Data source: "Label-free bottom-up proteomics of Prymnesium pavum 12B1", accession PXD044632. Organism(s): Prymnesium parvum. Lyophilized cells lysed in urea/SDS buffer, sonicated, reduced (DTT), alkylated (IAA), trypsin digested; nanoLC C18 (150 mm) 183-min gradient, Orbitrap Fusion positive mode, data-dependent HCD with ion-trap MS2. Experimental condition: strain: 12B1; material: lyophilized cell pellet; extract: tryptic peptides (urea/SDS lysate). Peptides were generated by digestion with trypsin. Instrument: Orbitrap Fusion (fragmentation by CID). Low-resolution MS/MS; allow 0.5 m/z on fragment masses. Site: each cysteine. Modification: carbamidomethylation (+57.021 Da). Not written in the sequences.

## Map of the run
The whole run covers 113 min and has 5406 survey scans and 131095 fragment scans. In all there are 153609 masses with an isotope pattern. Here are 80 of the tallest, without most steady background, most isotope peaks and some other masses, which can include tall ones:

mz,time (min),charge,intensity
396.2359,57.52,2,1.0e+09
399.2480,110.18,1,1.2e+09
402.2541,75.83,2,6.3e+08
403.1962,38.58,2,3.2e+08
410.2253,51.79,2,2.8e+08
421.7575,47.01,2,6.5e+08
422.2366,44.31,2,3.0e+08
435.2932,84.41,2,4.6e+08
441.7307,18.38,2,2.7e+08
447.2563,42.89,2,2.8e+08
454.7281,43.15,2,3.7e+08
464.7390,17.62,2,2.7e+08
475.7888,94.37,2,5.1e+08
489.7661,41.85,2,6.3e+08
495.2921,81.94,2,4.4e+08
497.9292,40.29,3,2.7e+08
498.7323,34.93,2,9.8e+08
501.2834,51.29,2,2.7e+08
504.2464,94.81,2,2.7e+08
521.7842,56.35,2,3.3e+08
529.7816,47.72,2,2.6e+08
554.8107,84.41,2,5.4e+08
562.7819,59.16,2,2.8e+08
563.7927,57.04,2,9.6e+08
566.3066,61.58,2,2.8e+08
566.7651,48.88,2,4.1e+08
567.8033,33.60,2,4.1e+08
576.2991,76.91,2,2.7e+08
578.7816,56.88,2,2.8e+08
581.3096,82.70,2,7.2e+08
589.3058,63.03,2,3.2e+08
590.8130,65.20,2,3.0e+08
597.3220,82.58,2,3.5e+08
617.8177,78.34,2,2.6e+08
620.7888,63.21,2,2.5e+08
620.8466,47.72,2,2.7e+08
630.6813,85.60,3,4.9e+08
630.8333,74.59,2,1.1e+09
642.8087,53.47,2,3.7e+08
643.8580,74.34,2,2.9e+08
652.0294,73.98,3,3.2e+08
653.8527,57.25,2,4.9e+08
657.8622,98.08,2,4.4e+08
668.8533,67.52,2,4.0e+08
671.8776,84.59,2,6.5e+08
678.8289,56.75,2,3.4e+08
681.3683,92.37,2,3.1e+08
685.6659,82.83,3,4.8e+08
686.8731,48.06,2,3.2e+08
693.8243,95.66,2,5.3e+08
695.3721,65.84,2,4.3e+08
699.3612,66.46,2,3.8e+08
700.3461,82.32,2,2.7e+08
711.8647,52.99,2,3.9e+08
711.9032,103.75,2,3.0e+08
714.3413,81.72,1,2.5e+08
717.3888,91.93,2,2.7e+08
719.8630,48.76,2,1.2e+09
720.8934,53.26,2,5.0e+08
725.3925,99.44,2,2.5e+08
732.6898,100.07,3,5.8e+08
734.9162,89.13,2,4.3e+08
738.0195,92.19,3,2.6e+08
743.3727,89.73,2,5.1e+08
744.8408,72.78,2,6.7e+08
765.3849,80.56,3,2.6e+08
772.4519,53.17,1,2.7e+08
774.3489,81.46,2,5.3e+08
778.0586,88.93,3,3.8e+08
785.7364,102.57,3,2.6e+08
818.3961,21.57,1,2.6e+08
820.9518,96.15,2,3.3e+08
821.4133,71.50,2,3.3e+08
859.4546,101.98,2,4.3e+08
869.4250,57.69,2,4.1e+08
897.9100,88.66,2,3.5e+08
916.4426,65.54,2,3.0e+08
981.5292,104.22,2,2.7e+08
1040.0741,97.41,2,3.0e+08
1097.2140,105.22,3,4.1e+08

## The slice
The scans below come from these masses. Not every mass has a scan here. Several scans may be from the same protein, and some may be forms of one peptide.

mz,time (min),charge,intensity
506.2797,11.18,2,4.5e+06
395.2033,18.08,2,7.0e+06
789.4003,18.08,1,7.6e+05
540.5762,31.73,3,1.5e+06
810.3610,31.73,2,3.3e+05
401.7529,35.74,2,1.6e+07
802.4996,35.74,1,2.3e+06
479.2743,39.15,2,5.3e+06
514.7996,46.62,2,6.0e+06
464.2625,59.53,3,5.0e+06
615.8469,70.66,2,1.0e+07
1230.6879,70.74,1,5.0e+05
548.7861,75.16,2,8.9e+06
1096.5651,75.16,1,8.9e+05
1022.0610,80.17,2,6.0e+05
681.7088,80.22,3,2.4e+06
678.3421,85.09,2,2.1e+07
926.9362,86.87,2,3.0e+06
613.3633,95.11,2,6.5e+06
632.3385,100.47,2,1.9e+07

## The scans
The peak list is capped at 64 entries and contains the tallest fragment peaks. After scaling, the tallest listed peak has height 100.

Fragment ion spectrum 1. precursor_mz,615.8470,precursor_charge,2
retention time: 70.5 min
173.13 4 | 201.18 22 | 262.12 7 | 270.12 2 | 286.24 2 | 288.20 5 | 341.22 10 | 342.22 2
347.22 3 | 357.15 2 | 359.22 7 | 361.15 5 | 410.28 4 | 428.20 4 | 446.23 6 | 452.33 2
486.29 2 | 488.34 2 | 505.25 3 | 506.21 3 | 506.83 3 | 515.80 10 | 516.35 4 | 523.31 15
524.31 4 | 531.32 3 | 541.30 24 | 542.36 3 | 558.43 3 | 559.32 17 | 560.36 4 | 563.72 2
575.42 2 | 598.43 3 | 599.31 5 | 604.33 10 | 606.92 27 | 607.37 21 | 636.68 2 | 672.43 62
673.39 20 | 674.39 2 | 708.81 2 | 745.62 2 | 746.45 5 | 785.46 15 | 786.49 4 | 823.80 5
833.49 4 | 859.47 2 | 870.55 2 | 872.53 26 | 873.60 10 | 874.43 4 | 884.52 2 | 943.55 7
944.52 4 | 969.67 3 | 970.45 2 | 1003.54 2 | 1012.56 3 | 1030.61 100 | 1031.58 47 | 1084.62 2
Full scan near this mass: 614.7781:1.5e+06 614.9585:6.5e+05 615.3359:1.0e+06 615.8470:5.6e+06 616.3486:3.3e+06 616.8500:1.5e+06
First choice: TVSASLPTIVDK (0.99)
Fragment annotation:
m/z 1030.61: y10
m/z 672.43: y6
m/z 1031.58: y10 isotope
m/z 606.92: parent-H2O^2+
m/z 872.53: y8
m/z 541.30: b6-H2O
m/z 201.18: b2
m/z 673.39: y6 isotope
m/z 559.32: b6
m/z 785.46: y7
m/z 515.80: y10^2+
m/z 873.60: y8 isotope
m/z 341.22: b4-H2O
m/z 359.22: b4
m/z 943.55: y9
m/z 262.12: y2
m/z 446.23: b5
m/z 288.20: b3
m/z 361.15: y3
m/z 786.49: y7 isotope
m/z 173.13: a2
m/z 428.20: b5-H2O
m/z 944.52: y9 isotope
m/z 560.36: b6 isotope
m/z 531.32: a6
m/z 1012.56: y10-H2O
m/z 969.67: b10
m/z 542.36: b6-H2O isotope
m/z 1084.62: b11
m/z 870.55: b9
m/z 270.12: b3-H2O
m/z 575.42: y5

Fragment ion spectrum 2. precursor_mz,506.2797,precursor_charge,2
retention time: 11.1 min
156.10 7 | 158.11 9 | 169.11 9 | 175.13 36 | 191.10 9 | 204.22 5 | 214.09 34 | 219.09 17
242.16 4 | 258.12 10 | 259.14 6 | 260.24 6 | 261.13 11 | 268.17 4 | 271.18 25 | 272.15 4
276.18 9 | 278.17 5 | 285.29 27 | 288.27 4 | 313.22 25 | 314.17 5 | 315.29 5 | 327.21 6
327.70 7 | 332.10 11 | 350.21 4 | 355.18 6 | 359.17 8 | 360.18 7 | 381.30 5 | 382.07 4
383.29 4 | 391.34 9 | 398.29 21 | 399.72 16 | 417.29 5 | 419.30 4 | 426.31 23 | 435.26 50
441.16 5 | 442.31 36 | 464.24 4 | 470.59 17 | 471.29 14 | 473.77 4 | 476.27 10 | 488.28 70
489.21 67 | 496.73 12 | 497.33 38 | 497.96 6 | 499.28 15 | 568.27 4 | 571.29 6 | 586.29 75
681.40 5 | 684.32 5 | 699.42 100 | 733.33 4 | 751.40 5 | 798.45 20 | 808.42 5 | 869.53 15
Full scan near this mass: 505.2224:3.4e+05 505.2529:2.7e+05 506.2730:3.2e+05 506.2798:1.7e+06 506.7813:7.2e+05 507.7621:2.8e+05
First choice: AAAVLSTHGGK (0.99)
Fragment annotation:
m/z 699.42: y7
m/z 586.29: y6
m/z 435.26: y9^2+
m/z 497.33: parent-H2O^2+
m/z 214.09: b3
m/z 313.22: b4
m/z 426.31: b5
m/z 398.29: y4
m/z 798.45: y8
m/z 399.72: y8^2+
m/z 499.28: y5
m/z 869.53: y9
m/z 261.13: y3
m/z 681.40: y7-H2O
m/z 381.30: y4-NH3
m/z 204.22: y2
m/z 751.40: b8
m/z 808.42: b9
m/z 350.21: y7^2+
m/z 568.27: y6-H2O
m/z 733.33: b8-H2O

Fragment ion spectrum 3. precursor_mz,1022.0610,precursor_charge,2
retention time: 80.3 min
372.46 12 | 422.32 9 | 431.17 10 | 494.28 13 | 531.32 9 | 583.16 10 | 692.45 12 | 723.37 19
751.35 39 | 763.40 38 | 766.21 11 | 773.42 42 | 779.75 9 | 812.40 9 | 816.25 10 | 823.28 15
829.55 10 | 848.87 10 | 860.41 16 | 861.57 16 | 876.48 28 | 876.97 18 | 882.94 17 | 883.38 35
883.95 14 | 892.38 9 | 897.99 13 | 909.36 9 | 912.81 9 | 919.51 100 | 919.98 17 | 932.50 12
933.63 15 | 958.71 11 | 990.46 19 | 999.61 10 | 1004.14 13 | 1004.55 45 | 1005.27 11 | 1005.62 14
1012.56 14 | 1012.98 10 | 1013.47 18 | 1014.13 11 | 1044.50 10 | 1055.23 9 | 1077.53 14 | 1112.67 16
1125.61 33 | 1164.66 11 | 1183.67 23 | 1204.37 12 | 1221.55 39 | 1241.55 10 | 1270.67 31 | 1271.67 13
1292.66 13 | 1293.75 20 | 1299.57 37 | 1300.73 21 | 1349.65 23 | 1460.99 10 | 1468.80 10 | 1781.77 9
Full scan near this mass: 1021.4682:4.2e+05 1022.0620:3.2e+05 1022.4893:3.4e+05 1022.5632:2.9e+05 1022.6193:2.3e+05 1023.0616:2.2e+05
First choice: RPLVVADTFLASPQSGAVSK (0.90)
Fragment annotation:
m/z 773.42: y8
m/z 751.35: b7
m/z 1270.67: b12
m/z 1349.65: b13-H2O
m/z 1183.67: b11
m/z 723.37: a7
m/z 860.41: y9
m/z 1112.67: b10
m/z 1292.66: y13
m/z 1271.67: b12 isotope
m/z 1012.98: parent-H2O^2+
m/z 999.61: b9
m/z 1044.50: y11
m/z 531.32: y6-NH3

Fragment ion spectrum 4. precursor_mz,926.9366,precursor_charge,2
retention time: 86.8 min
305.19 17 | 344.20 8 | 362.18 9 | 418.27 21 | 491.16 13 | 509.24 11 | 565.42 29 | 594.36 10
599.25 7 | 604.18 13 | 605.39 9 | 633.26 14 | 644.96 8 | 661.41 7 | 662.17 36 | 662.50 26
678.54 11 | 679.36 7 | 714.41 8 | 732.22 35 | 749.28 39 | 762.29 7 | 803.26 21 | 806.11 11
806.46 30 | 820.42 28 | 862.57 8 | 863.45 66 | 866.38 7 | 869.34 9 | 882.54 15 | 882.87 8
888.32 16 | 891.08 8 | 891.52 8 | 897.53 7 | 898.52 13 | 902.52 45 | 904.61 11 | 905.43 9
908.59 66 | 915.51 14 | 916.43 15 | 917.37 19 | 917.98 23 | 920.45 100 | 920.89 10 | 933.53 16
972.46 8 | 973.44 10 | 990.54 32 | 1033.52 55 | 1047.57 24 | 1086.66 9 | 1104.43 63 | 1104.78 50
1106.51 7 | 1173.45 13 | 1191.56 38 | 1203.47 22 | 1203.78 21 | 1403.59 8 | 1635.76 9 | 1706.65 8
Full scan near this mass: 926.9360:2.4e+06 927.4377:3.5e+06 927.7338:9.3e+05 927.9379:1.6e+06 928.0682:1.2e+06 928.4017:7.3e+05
First choice: GNYDSIVALGGGSPMDTAK (0.99)
Fragment annotation:
m/z 920.45: y10
m/z 863.45: y9
m/z 1104.43: y12
m/z 1033.52: y11
m/z 749.28: y7 or b7
m/z 1191.56: b13
m/z 662.17: y6
m/z 732.22: b7-NH3 or y7-NH3
m/z 990.54: b10
m/z 806.46: y8
m/z 565.42: y5
m/z 820.42: b8
m/z 1047.57: b11
m/z 917.98: parent-H2O^2+
m/z 1203.47: y13
m/z 803.26: b8-NH3
m/z 933.53: b9
m/z 916.43: b9-NH3
m/z 915.51: b9-H2O
m/z 633.26: b6-NH3
m/z 898.52: y18^2+
m/z 1173.45: b13-H2O
m/z 509.24: a5
m/z 973.44: b10-NH3
m/z 1635.76: b17
m/z 1086.66: b12-H2O or y12-H2O
m/z 1403.59: y15
m/z 972.46: b10-H2O
m/z 1706.65: b18

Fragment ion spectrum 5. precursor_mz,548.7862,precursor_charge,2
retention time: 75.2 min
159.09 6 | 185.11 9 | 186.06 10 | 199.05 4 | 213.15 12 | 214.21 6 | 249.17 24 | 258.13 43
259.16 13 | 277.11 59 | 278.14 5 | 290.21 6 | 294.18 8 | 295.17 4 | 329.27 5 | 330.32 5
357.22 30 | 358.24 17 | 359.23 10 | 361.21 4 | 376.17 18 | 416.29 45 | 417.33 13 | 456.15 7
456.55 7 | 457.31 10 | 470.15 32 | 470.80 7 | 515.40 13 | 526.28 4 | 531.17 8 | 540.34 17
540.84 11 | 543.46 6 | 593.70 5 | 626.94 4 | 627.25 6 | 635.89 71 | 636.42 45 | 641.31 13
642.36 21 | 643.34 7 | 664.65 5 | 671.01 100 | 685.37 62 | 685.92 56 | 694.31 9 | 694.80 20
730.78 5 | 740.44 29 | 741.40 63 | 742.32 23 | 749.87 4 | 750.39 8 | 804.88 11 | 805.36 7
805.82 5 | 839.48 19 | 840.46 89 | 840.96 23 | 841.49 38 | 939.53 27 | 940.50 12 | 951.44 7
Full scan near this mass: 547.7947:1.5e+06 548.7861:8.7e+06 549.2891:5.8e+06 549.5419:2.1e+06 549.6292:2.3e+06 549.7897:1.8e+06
First choice: SAVVVDTMFK (0.99)
Fragment annotation:
m/z 258.13: b3
m/z 470.15: y8^2+
m/z 357.22: b4
m/z 740.44: y6
m/z 839.48: y7
m/z 641.31: y5
m/z 294.18: y2
m/z 456.15: b5
m/z 159.09: b2
m/z 329.27: a4
m/z 526.28: y4

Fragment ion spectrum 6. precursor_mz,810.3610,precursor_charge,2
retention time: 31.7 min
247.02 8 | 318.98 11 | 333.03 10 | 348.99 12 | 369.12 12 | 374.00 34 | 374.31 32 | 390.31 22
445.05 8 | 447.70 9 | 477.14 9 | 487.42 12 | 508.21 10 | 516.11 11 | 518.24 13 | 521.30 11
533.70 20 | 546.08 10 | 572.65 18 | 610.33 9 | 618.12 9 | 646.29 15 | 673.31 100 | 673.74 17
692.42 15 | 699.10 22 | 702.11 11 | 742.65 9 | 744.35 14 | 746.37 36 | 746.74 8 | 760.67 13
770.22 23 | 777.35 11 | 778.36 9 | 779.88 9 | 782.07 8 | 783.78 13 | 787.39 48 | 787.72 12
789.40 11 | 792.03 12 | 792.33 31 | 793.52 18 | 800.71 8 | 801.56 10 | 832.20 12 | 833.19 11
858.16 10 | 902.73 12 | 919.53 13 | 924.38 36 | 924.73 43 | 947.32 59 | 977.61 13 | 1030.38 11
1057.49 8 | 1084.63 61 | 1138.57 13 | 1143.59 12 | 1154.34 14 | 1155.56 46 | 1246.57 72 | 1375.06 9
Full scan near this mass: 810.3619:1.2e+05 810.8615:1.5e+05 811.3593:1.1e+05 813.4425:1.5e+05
First choice: SLYTACHNPSDGAAR (0.99)
Fragment annotation:
m/z 673.31: y7
m/z 1246.57: b11
m/z 1084.63: y10
m/z 947.32: b8
m/z 787.39: y8
m/z 1155.56: y11
m/z 924.73: y9
m/z 374.00: y4
m/z 518.24: b5-H2O
m/z 1138.57: y11-NH3
m/z 801.56: parent-H2O^2+
m/z 508.21: a5

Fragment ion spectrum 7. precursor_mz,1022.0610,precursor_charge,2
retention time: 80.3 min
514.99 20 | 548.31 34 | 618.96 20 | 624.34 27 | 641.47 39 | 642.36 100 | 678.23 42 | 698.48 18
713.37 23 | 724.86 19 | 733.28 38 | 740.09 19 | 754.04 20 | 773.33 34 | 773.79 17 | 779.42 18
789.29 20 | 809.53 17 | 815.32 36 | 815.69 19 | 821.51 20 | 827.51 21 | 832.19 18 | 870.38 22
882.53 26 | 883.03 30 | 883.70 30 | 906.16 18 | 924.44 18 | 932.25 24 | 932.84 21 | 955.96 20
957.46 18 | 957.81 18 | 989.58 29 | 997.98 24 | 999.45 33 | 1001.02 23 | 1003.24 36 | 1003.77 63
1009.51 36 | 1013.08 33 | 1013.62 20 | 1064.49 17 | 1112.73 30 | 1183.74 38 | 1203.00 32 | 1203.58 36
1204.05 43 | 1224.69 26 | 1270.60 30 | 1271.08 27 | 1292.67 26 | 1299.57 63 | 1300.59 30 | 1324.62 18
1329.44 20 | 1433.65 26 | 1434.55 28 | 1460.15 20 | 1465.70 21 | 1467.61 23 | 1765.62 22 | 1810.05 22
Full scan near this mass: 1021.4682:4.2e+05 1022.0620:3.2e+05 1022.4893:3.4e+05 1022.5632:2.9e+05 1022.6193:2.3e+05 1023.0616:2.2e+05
The same precursor as scan 3 and at about the same time. The peaks in common include scan 3's b9, b10, b11, b12, y8 and y13.
First choice: RPLVVADTFLASPQSGAVSK (0.90)
Fragment annotation:
m/z 1183.74: b11
m/z 548.31: y6
m/z 773.33: y8
m/z 1013.08: parent-H2O^2+
m/z 999.45: b9
m/z 1270.60: b12
m/z 1112.73: b10
m/z 1292.67: y13
m/z 1810.05: b18
m/z 740.09: y15^2+

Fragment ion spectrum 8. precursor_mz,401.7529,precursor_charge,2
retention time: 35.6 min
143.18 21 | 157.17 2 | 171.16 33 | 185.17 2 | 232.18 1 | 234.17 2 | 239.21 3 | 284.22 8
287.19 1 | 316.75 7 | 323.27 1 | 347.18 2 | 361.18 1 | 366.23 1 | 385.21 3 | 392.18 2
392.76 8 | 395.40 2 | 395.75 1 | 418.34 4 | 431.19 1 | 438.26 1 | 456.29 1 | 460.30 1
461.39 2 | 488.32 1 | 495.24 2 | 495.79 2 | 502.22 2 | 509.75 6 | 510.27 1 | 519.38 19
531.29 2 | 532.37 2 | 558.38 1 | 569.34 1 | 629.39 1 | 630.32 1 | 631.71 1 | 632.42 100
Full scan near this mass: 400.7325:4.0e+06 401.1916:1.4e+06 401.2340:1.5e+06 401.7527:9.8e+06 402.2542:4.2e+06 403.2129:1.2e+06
First choice: AVITAISK (0.90); AVITALSK (0.10)
I/L variants: identical fragment masses.
Fragment annotation (best match):
m/z 632.42: y6
m/z 171.16: b2
m/z 143.18: a2
m/z 519.38: y5
m/z 392.76: parent-H2O^2+
m/z 284.22: b3
m/z 316.75: y6^2+
m/z 418.34: y4
m/z 385.21: b4

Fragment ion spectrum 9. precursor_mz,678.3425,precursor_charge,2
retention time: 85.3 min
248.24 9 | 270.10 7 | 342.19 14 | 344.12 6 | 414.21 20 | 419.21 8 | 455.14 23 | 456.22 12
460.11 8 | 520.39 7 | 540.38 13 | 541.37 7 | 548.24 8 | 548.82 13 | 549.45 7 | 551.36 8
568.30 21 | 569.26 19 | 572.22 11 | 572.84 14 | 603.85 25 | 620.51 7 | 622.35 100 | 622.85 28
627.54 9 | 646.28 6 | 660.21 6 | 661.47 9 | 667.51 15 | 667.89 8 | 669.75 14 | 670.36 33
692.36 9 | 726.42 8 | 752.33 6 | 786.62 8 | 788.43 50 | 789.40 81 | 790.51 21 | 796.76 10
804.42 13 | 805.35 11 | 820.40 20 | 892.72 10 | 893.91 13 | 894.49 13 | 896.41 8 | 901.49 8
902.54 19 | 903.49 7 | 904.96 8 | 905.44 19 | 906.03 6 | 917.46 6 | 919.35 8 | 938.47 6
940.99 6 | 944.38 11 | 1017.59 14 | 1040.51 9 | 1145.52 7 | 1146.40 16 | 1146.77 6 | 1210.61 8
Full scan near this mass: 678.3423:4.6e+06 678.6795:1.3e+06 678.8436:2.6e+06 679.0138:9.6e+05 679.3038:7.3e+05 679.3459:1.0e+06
First choice: LPEDLPWSEAAK (0.90)
Fragment annotation:
m/z 788.43: y7
m/z 455.14: b4
m/z 568.30: b5
m/z 540.38: a5
m/z 901.49: y8
m/z 1145.52: y10
m/z 938.47: b8

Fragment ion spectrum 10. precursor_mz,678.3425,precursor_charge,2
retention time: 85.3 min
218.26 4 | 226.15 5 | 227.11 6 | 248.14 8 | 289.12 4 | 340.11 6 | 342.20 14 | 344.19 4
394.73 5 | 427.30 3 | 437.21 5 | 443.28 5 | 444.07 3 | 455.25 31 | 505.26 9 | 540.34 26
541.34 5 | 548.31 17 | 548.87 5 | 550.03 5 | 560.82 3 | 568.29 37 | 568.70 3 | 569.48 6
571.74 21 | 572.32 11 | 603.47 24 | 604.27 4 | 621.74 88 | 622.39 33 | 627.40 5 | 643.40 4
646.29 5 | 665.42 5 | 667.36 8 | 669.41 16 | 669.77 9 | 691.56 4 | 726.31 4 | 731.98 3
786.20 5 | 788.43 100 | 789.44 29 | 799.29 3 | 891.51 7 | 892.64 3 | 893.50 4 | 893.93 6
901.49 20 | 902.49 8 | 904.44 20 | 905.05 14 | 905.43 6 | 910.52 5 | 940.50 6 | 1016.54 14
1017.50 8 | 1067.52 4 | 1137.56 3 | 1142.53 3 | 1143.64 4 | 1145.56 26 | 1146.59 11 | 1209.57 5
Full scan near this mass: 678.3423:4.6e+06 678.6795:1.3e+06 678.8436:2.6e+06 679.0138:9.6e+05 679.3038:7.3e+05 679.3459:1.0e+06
Same precursor as scan 9 and at about the same time. The peaks in common include scan 9's b4, b5, y7, y8 and y10.
First choice: LPEDLPWSEAAK (0.99)
Fragment annotation:
m/z 788.43: y7
m/z 621.74: y11^2+
m/z 568.29: b5
m/z 455.25: b4
m/z 789.44: y7 isotope
m/z 540.34: a5
m/z 1145.56: y10
m/z 901.49: y8
m/z 669.41: parent-H2O^2+
m/z 1016.54: y9
m/z 1146.59: y10 isotope
m/z 505.26: y5
m/z 902.49: y8 isotope
m/z 1017.50: y9 isotope
m/z 340.11: b3
m/z 437.21: b4-H2O
m/z 665.42: b6
m/z 910.52: a8
m/z 394.73: y7^2+
m/z 1209.57: b11
m/z 289.12: y3
m/z 1067.52: b9
m/z 218.26: y2
m/z 427.30: a4

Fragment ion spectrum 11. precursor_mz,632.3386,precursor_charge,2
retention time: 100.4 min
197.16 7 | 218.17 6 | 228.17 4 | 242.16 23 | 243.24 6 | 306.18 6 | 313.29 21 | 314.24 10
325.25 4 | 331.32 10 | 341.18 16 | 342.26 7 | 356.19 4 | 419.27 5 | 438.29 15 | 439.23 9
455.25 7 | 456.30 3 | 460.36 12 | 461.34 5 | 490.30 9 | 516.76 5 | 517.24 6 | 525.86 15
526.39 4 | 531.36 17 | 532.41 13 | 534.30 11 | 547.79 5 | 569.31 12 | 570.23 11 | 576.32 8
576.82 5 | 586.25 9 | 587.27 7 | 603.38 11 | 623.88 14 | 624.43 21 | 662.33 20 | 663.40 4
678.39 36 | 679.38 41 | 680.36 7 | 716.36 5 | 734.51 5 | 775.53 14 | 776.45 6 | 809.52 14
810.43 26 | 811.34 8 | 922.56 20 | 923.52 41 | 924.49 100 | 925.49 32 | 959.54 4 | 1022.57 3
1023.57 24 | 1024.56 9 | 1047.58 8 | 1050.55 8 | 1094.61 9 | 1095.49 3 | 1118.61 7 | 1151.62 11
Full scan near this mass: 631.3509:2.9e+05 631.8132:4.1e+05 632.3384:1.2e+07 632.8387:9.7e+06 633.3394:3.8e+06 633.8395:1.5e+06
First choice: LGAVNMFAELAK (0.99)
Fragment annotation:
m/z 923.52: y8
m/z 678.39: y6
m/z 242.16: b3
m/z 313.29: a4 or y3-H2O
m/z 531.36: y5
m/z 341.18: b4
m/z 438.29: b5-NH3
m/z 809.52: y7
m/z 569.31: b6-NH3
m/z 460.36: y4
m/z 331.32: y3
m/z 586.25: b6
m/z 455.25: b5
m/z 218.17: y2
m/z 461.34: y4 isotope
m/z 716.36: b7-NH3
m/z 1022.57: y9

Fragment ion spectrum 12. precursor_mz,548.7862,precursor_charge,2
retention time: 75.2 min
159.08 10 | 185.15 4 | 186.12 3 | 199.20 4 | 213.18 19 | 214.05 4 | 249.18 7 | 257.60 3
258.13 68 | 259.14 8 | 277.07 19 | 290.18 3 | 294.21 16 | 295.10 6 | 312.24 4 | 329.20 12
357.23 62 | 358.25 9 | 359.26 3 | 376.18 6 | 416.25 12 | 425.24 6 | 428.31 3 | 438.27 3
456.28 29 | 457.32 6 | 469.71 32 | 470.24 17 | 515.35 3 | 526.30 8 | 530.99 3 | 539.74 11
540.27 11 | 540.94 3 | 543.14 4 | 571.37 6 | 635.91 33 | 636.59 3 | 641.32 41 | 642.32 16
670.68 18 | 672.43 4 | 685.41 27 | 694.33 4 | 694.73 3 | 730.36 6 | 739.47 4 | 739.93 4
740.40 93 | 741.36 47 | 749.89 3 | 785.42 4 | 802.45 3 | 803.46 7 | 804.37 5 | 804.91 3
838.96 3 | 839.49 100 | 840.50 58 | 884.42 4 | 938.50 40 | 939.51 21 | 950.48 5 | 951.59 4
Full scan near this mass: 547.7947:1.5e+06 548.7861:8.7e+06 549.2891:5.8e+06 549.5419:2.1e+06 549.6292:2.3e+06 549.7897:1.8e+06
Same precursor as scan 5 and at about the same time. Recurring here: scan 5's b4, b5, y2, y4, y5, y6, y7 and y8^2+.
First choice: SAVVVDTMFK (0.99)
Fragment annotation:
m/z 839.49: y7
m/z 740.40: y6
m/z 258.13: b3
m/z 357.23: b4
m/z 840.50: y7 isotope
m/z 741.36: y6 isotope
m/z 641.32: y5
m/z 938.50: y8
m/z 469.71: y8^2+
m/z 456.28: b5
m/z 939.51: y8 isotope
m/z 294.21: y2
m/z 642.32: y5 isotope
m/z 329.20: a4
m/z 539.74: parent-H2O^2+
m/z 159.08: b2
m/z 358.25: b4 isotope
m/z 526.30: y4
m/z 803.46: b8
m/z 457.32: b5 isotope
m/z 571.37: b6
m/z 425.24: y3
m/z 950.48: b9
m/z 672.43: b7
m/z 785.42: b8-H2O
m/z 951.59: b9 isotope
m/z 428.31: a5
m/z 438.27: b5-H2O

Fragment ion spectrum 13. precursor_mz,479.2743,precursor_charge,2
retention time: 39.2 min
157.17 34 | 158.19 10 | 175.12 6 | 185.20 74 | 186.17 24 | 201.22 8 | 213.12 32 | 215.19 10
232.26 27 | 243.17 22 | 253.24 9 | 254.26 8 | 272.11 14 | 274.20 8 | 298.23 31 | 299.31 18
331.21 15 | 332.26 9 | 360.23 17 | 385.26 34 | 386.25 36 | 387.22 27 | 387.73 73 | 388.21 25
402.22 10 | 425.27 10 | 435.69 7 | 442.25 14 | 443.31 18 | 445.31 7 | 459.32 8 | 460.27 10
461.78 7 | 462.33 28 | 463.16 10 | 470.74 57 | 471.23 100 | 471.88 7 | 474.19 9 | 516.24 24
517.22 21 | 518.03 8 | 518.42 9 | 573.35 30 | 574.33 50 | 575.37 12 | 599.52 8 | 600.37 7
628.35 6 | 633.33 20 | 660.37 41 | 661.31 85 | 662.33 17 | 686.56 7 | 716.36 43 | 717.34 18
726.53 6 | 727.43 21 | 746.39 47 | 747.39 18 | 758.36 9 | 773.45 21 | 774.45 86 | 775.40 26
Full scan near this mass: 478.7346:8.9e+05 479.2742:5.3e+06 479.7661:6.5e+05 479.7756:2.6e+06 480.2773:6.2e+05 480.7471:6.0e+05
First choice: AILSGGGAVGR (0.99)
Fragment annotation:
m/z 185.20: b2
m/z 660.37: y8
m/z 157.17: a2
m/z 385.26: b4
m/z 298.23: b3
m/z 573.35: y7
m/z 232.26: y2
m/z 516.24: y6
m/z 773.45: y9
m/z 331.21: y3
m/z 442.25: b5
m/z 402.22: y4
m/z 459.32: y5
m/z 726.53: b9
m/z 175.12: y1

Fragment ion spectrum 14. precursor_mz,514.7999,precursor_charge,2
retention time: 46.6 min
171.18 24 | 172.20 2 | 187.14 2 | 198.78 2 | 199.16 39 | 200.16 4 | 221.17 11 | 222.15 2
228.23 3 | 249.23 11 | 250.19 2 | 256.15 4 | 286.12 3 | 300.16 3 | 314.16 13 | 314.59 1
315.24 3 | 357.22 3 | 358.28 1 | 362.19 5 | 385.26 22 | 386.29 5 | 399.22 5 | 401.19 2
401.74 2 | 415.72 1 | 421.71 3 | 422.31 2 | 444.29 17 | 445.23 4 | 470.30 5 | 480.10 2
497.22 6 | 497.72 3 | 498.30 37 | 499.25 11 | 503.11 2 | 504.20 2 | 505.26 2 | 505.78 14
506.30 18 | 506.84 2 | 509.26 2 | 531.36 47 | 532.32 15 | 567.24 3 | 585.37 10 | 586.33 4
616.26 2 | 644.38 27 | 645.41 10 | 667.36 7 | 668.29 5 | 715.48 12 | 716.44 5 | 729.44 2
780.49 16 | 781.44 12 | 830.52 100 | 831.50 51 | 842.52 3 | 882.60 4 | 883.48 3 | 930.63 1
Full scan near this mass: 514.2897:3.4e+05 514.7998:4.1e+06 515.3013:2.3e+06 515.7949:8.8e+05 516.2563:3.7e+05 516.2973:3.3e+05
First choice: VVDALSPTVK (0.99)
Fragment annotation:
m/z 830.52: y8
m/z 831.50: y8 isotope
m/z 531.36: y5
m/z 199.16: b2
m/z 498.30: b5
m/z 644.38: y6
m/z 171.18: a2
m/z 385.26: b4
m/z 444.29: y4
m/z 532.32: y5 isotope
m/z 505.78: parent-H2O^2+
m/z 314.16: b3
m/z 715.48: y7
m/z 499.25: b5 isotope
m/z 585.37: b6
m/z 645.41: y6 isotope
m/z 716.44: y7 isotope
m/z 386.29: b4 isotope
m/z 470.30: a5
m/z 882.60: b9
m/z 445.23: y4 isotope
m/z 586.33: b6 isotope
m/z 286.12: a3
m/z 883.48: b9 isotope
m/z 357.22: a4
m/z 567.24: b6-H2O
m/z 228.23: y2-H2O

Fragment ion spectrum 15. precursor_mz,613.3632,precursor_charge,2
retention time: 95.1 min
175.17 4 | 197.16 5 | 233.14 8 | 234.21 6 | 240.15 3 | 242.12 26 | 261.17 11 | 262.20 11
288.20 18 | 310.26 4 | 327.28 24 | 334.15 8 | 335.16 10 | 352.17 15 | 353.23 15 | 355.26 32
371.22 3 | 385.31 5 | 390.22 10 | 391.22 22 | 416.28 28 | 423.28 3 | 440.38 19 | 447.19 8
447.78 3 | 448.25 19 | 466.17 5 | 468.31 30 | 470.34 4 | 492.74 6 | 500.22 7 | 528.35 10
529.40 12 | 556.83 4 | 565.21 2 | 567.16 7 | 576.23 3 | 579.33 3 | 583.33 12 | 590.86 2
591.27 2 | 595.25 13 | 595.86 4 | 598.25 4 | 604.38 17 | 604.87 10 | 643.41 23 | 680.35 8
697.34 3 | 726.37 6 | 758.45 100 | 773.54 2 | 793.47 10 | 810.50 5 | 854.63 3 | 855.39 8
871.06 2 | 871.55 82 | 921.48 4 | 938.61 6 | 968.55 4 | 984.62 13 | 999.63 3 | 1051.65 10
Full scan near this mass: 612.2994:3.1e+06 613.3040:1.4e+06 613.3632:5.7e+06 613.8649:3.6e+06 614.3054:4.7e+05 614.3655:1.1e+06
First choice: LGALLDNLQLR (0.99)
Fragment annotation:
m/z 758.45: y6
m/z 871.55: y7
m/z 355.26: b4
m/z 468.31: b5
m/z 416.28: y3
m/z 242.12: b3
m/z 327.28: a4
m/z 643.41: y5
m/z 440.38: a5
m/z 288.20: y2
m/z 604.38: parent-H2O^2+
m/z 984.62: y8
m/z 529.40: y4
m/z 583.33: b6
m/z 1051.65: b10
m/z 528.35: y9^2+
m/z 793.47: b8-NH3
m/z 680.35: b7-NH3
m/z 938.61: b9
m/z 810.50: b8
m/z 921.48: b9-NH3
m/z 556.83: y10^2+
m/z 175.17: y1
m/z 697.34: b7

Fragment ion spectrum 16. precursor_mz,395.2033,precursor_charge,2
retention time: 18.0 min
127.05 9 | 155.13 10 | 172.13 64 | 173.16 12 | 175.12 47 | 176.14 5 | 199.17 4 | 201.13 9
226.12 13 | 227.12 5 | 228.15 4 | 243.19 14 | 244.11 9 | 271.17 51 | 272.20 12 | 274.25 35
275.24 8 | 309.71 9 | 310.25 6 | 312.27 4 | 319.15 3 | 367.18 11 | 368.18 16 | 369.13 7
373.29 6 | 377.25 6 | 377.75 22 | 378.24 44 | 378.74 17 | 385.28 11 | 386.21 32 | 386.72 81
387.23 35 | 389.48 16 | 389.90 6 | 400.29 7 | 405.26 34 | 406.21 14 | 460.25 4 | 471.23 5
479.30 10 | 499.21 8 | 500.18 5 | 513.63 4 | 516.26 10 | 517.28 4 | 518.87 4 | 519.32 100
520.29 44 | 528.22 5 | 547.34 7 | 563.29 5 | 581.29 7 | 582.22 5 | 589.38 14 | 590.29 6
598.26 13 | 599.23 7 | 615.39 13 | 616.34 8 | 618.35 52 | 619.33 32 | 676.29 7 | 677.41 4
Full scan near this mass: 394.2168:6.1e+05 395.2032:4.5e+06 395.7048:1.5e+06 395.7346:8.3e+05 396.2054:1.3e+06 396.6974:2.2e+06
First choice: GNVNMVR (0.99)
Fragment annotation:
m/z 519.32: y4
m/z 172.13: b2
m/z 618.35: y5
m/z 271.17: b3
m/z 175.12: y1
m/z 520.29: y4 isotope
m/z 274.25: y2
m/z 405.26: y3
m/z 386.21: parent-H2O^2+
m/z 368.18: b4-NH3
m/z 243.19: a3
m/z 598.26: b6-NH3
m/z 615.39: b6
m/z 385.28: b4
m/z 367.18: b4-H2O
m/z 516.26: b5
m/z 155.13: b2-NH3
m/z 309.71: y5^2+
m/z 499.21: b5-NH3
m/z 517.28: b5 isotope

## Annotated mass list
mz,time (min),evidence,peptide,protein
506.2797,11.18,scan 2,AAAVLSTHGGK,Alcohol dehydrogenase 4 (A0AB34JDT8)
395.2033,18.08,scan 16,GNVNMVR,ABC transporter domain-containing protein (A0AB34J6F6)
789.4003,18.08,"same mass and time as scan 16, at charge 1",GNVNMVR,ABC transporter domain-containing protein (A0AB34J6F6)
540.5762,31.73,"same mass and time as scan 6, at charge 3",SLYTACHNPSDGAAR,Alcohol dehydrogenase 4 (A0AB34JDT8)
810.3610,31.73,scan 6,SLYTACHNPSDGAAR,Alcohol dehydrogenase 4 (A0AB34JDT8)
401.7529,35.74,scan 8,AVITAISK,ABC transporter domain-containing protein (A0AB34J6F6)
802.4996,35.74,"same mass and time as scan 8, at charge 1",AVITAISK,ABC transporter domain-containing protein (A0AB34J6F6)
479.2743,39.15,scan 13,AILSGGGAVGR,Alcohol dehydrogenase 4 (A0AB34JDT8)
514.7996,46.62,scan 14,VVDALSPTVK,Alcohol dehydrogenase 4 (A0AB34JDT8)
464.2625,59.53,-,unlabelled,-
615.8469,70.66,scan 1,TVSASLPTIVDK,ABC transporter domain-containing protein (A0AB34J6F6)
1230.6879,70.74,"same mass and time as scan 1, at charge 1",TVSASLPTIVDK,ABC transporter domain-containing protein (A0AB34J6F6)
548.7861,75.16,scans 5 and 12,SAVVVDTMFK,ABC transporter domain-containing protein (A0AB34J6F6)
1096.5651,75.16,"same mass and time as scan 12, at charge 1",SAVVVDTMFK,ABC transporter domain-containing protein (A0AB34J6F6)
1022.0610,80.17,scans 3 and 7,RPLVVADTFLASPQSGAVSK,Alcohol dehydrogenase 4 (A0AB34JDT8)
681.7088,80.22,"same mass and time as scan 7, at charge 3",RPLVVADTFLASPQSGAVSK,Alcohol dehydrogenase 4 (A0AB34JDT8)
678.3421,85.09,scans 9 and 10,LPEDLPWSEAAK,ABC transporter domain-containing protein (A0AB34J6F6)
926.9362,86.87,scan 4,GNYDSIVALGGGSPMDTAK,Alcohol dehydrogenase 4 (A0AB34JDT8)
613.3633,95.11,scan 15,LGALLDNLQLR,Alcohol dehydrogenase 4 (A0AB34JDT8)
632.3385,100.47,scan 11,LGAVNMFAELAK,ABC transporter domain-containing protein (A0AB34J6F6)

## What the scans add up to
- Scans 1, 5, 8, 9, 10, 11, 12 and 16: 6 peptides of ABC transporter domain-containing protein (AB1Y20_005507, A0AB34J6F6). These scans cover residues 4-15, 28-35, 127-138, 143-154, 240-246 and 248-257 of its 1045 residues.
- Scans 2, 3, 4, 6, 7, 13, 14 and 15: 7 peptides of Alcohol dehydrogenase 4 (AB1Y20_022917, A0AB34JDT8). These scans cover residues 9-60, 87-116 and 226-240 of its 395 residues.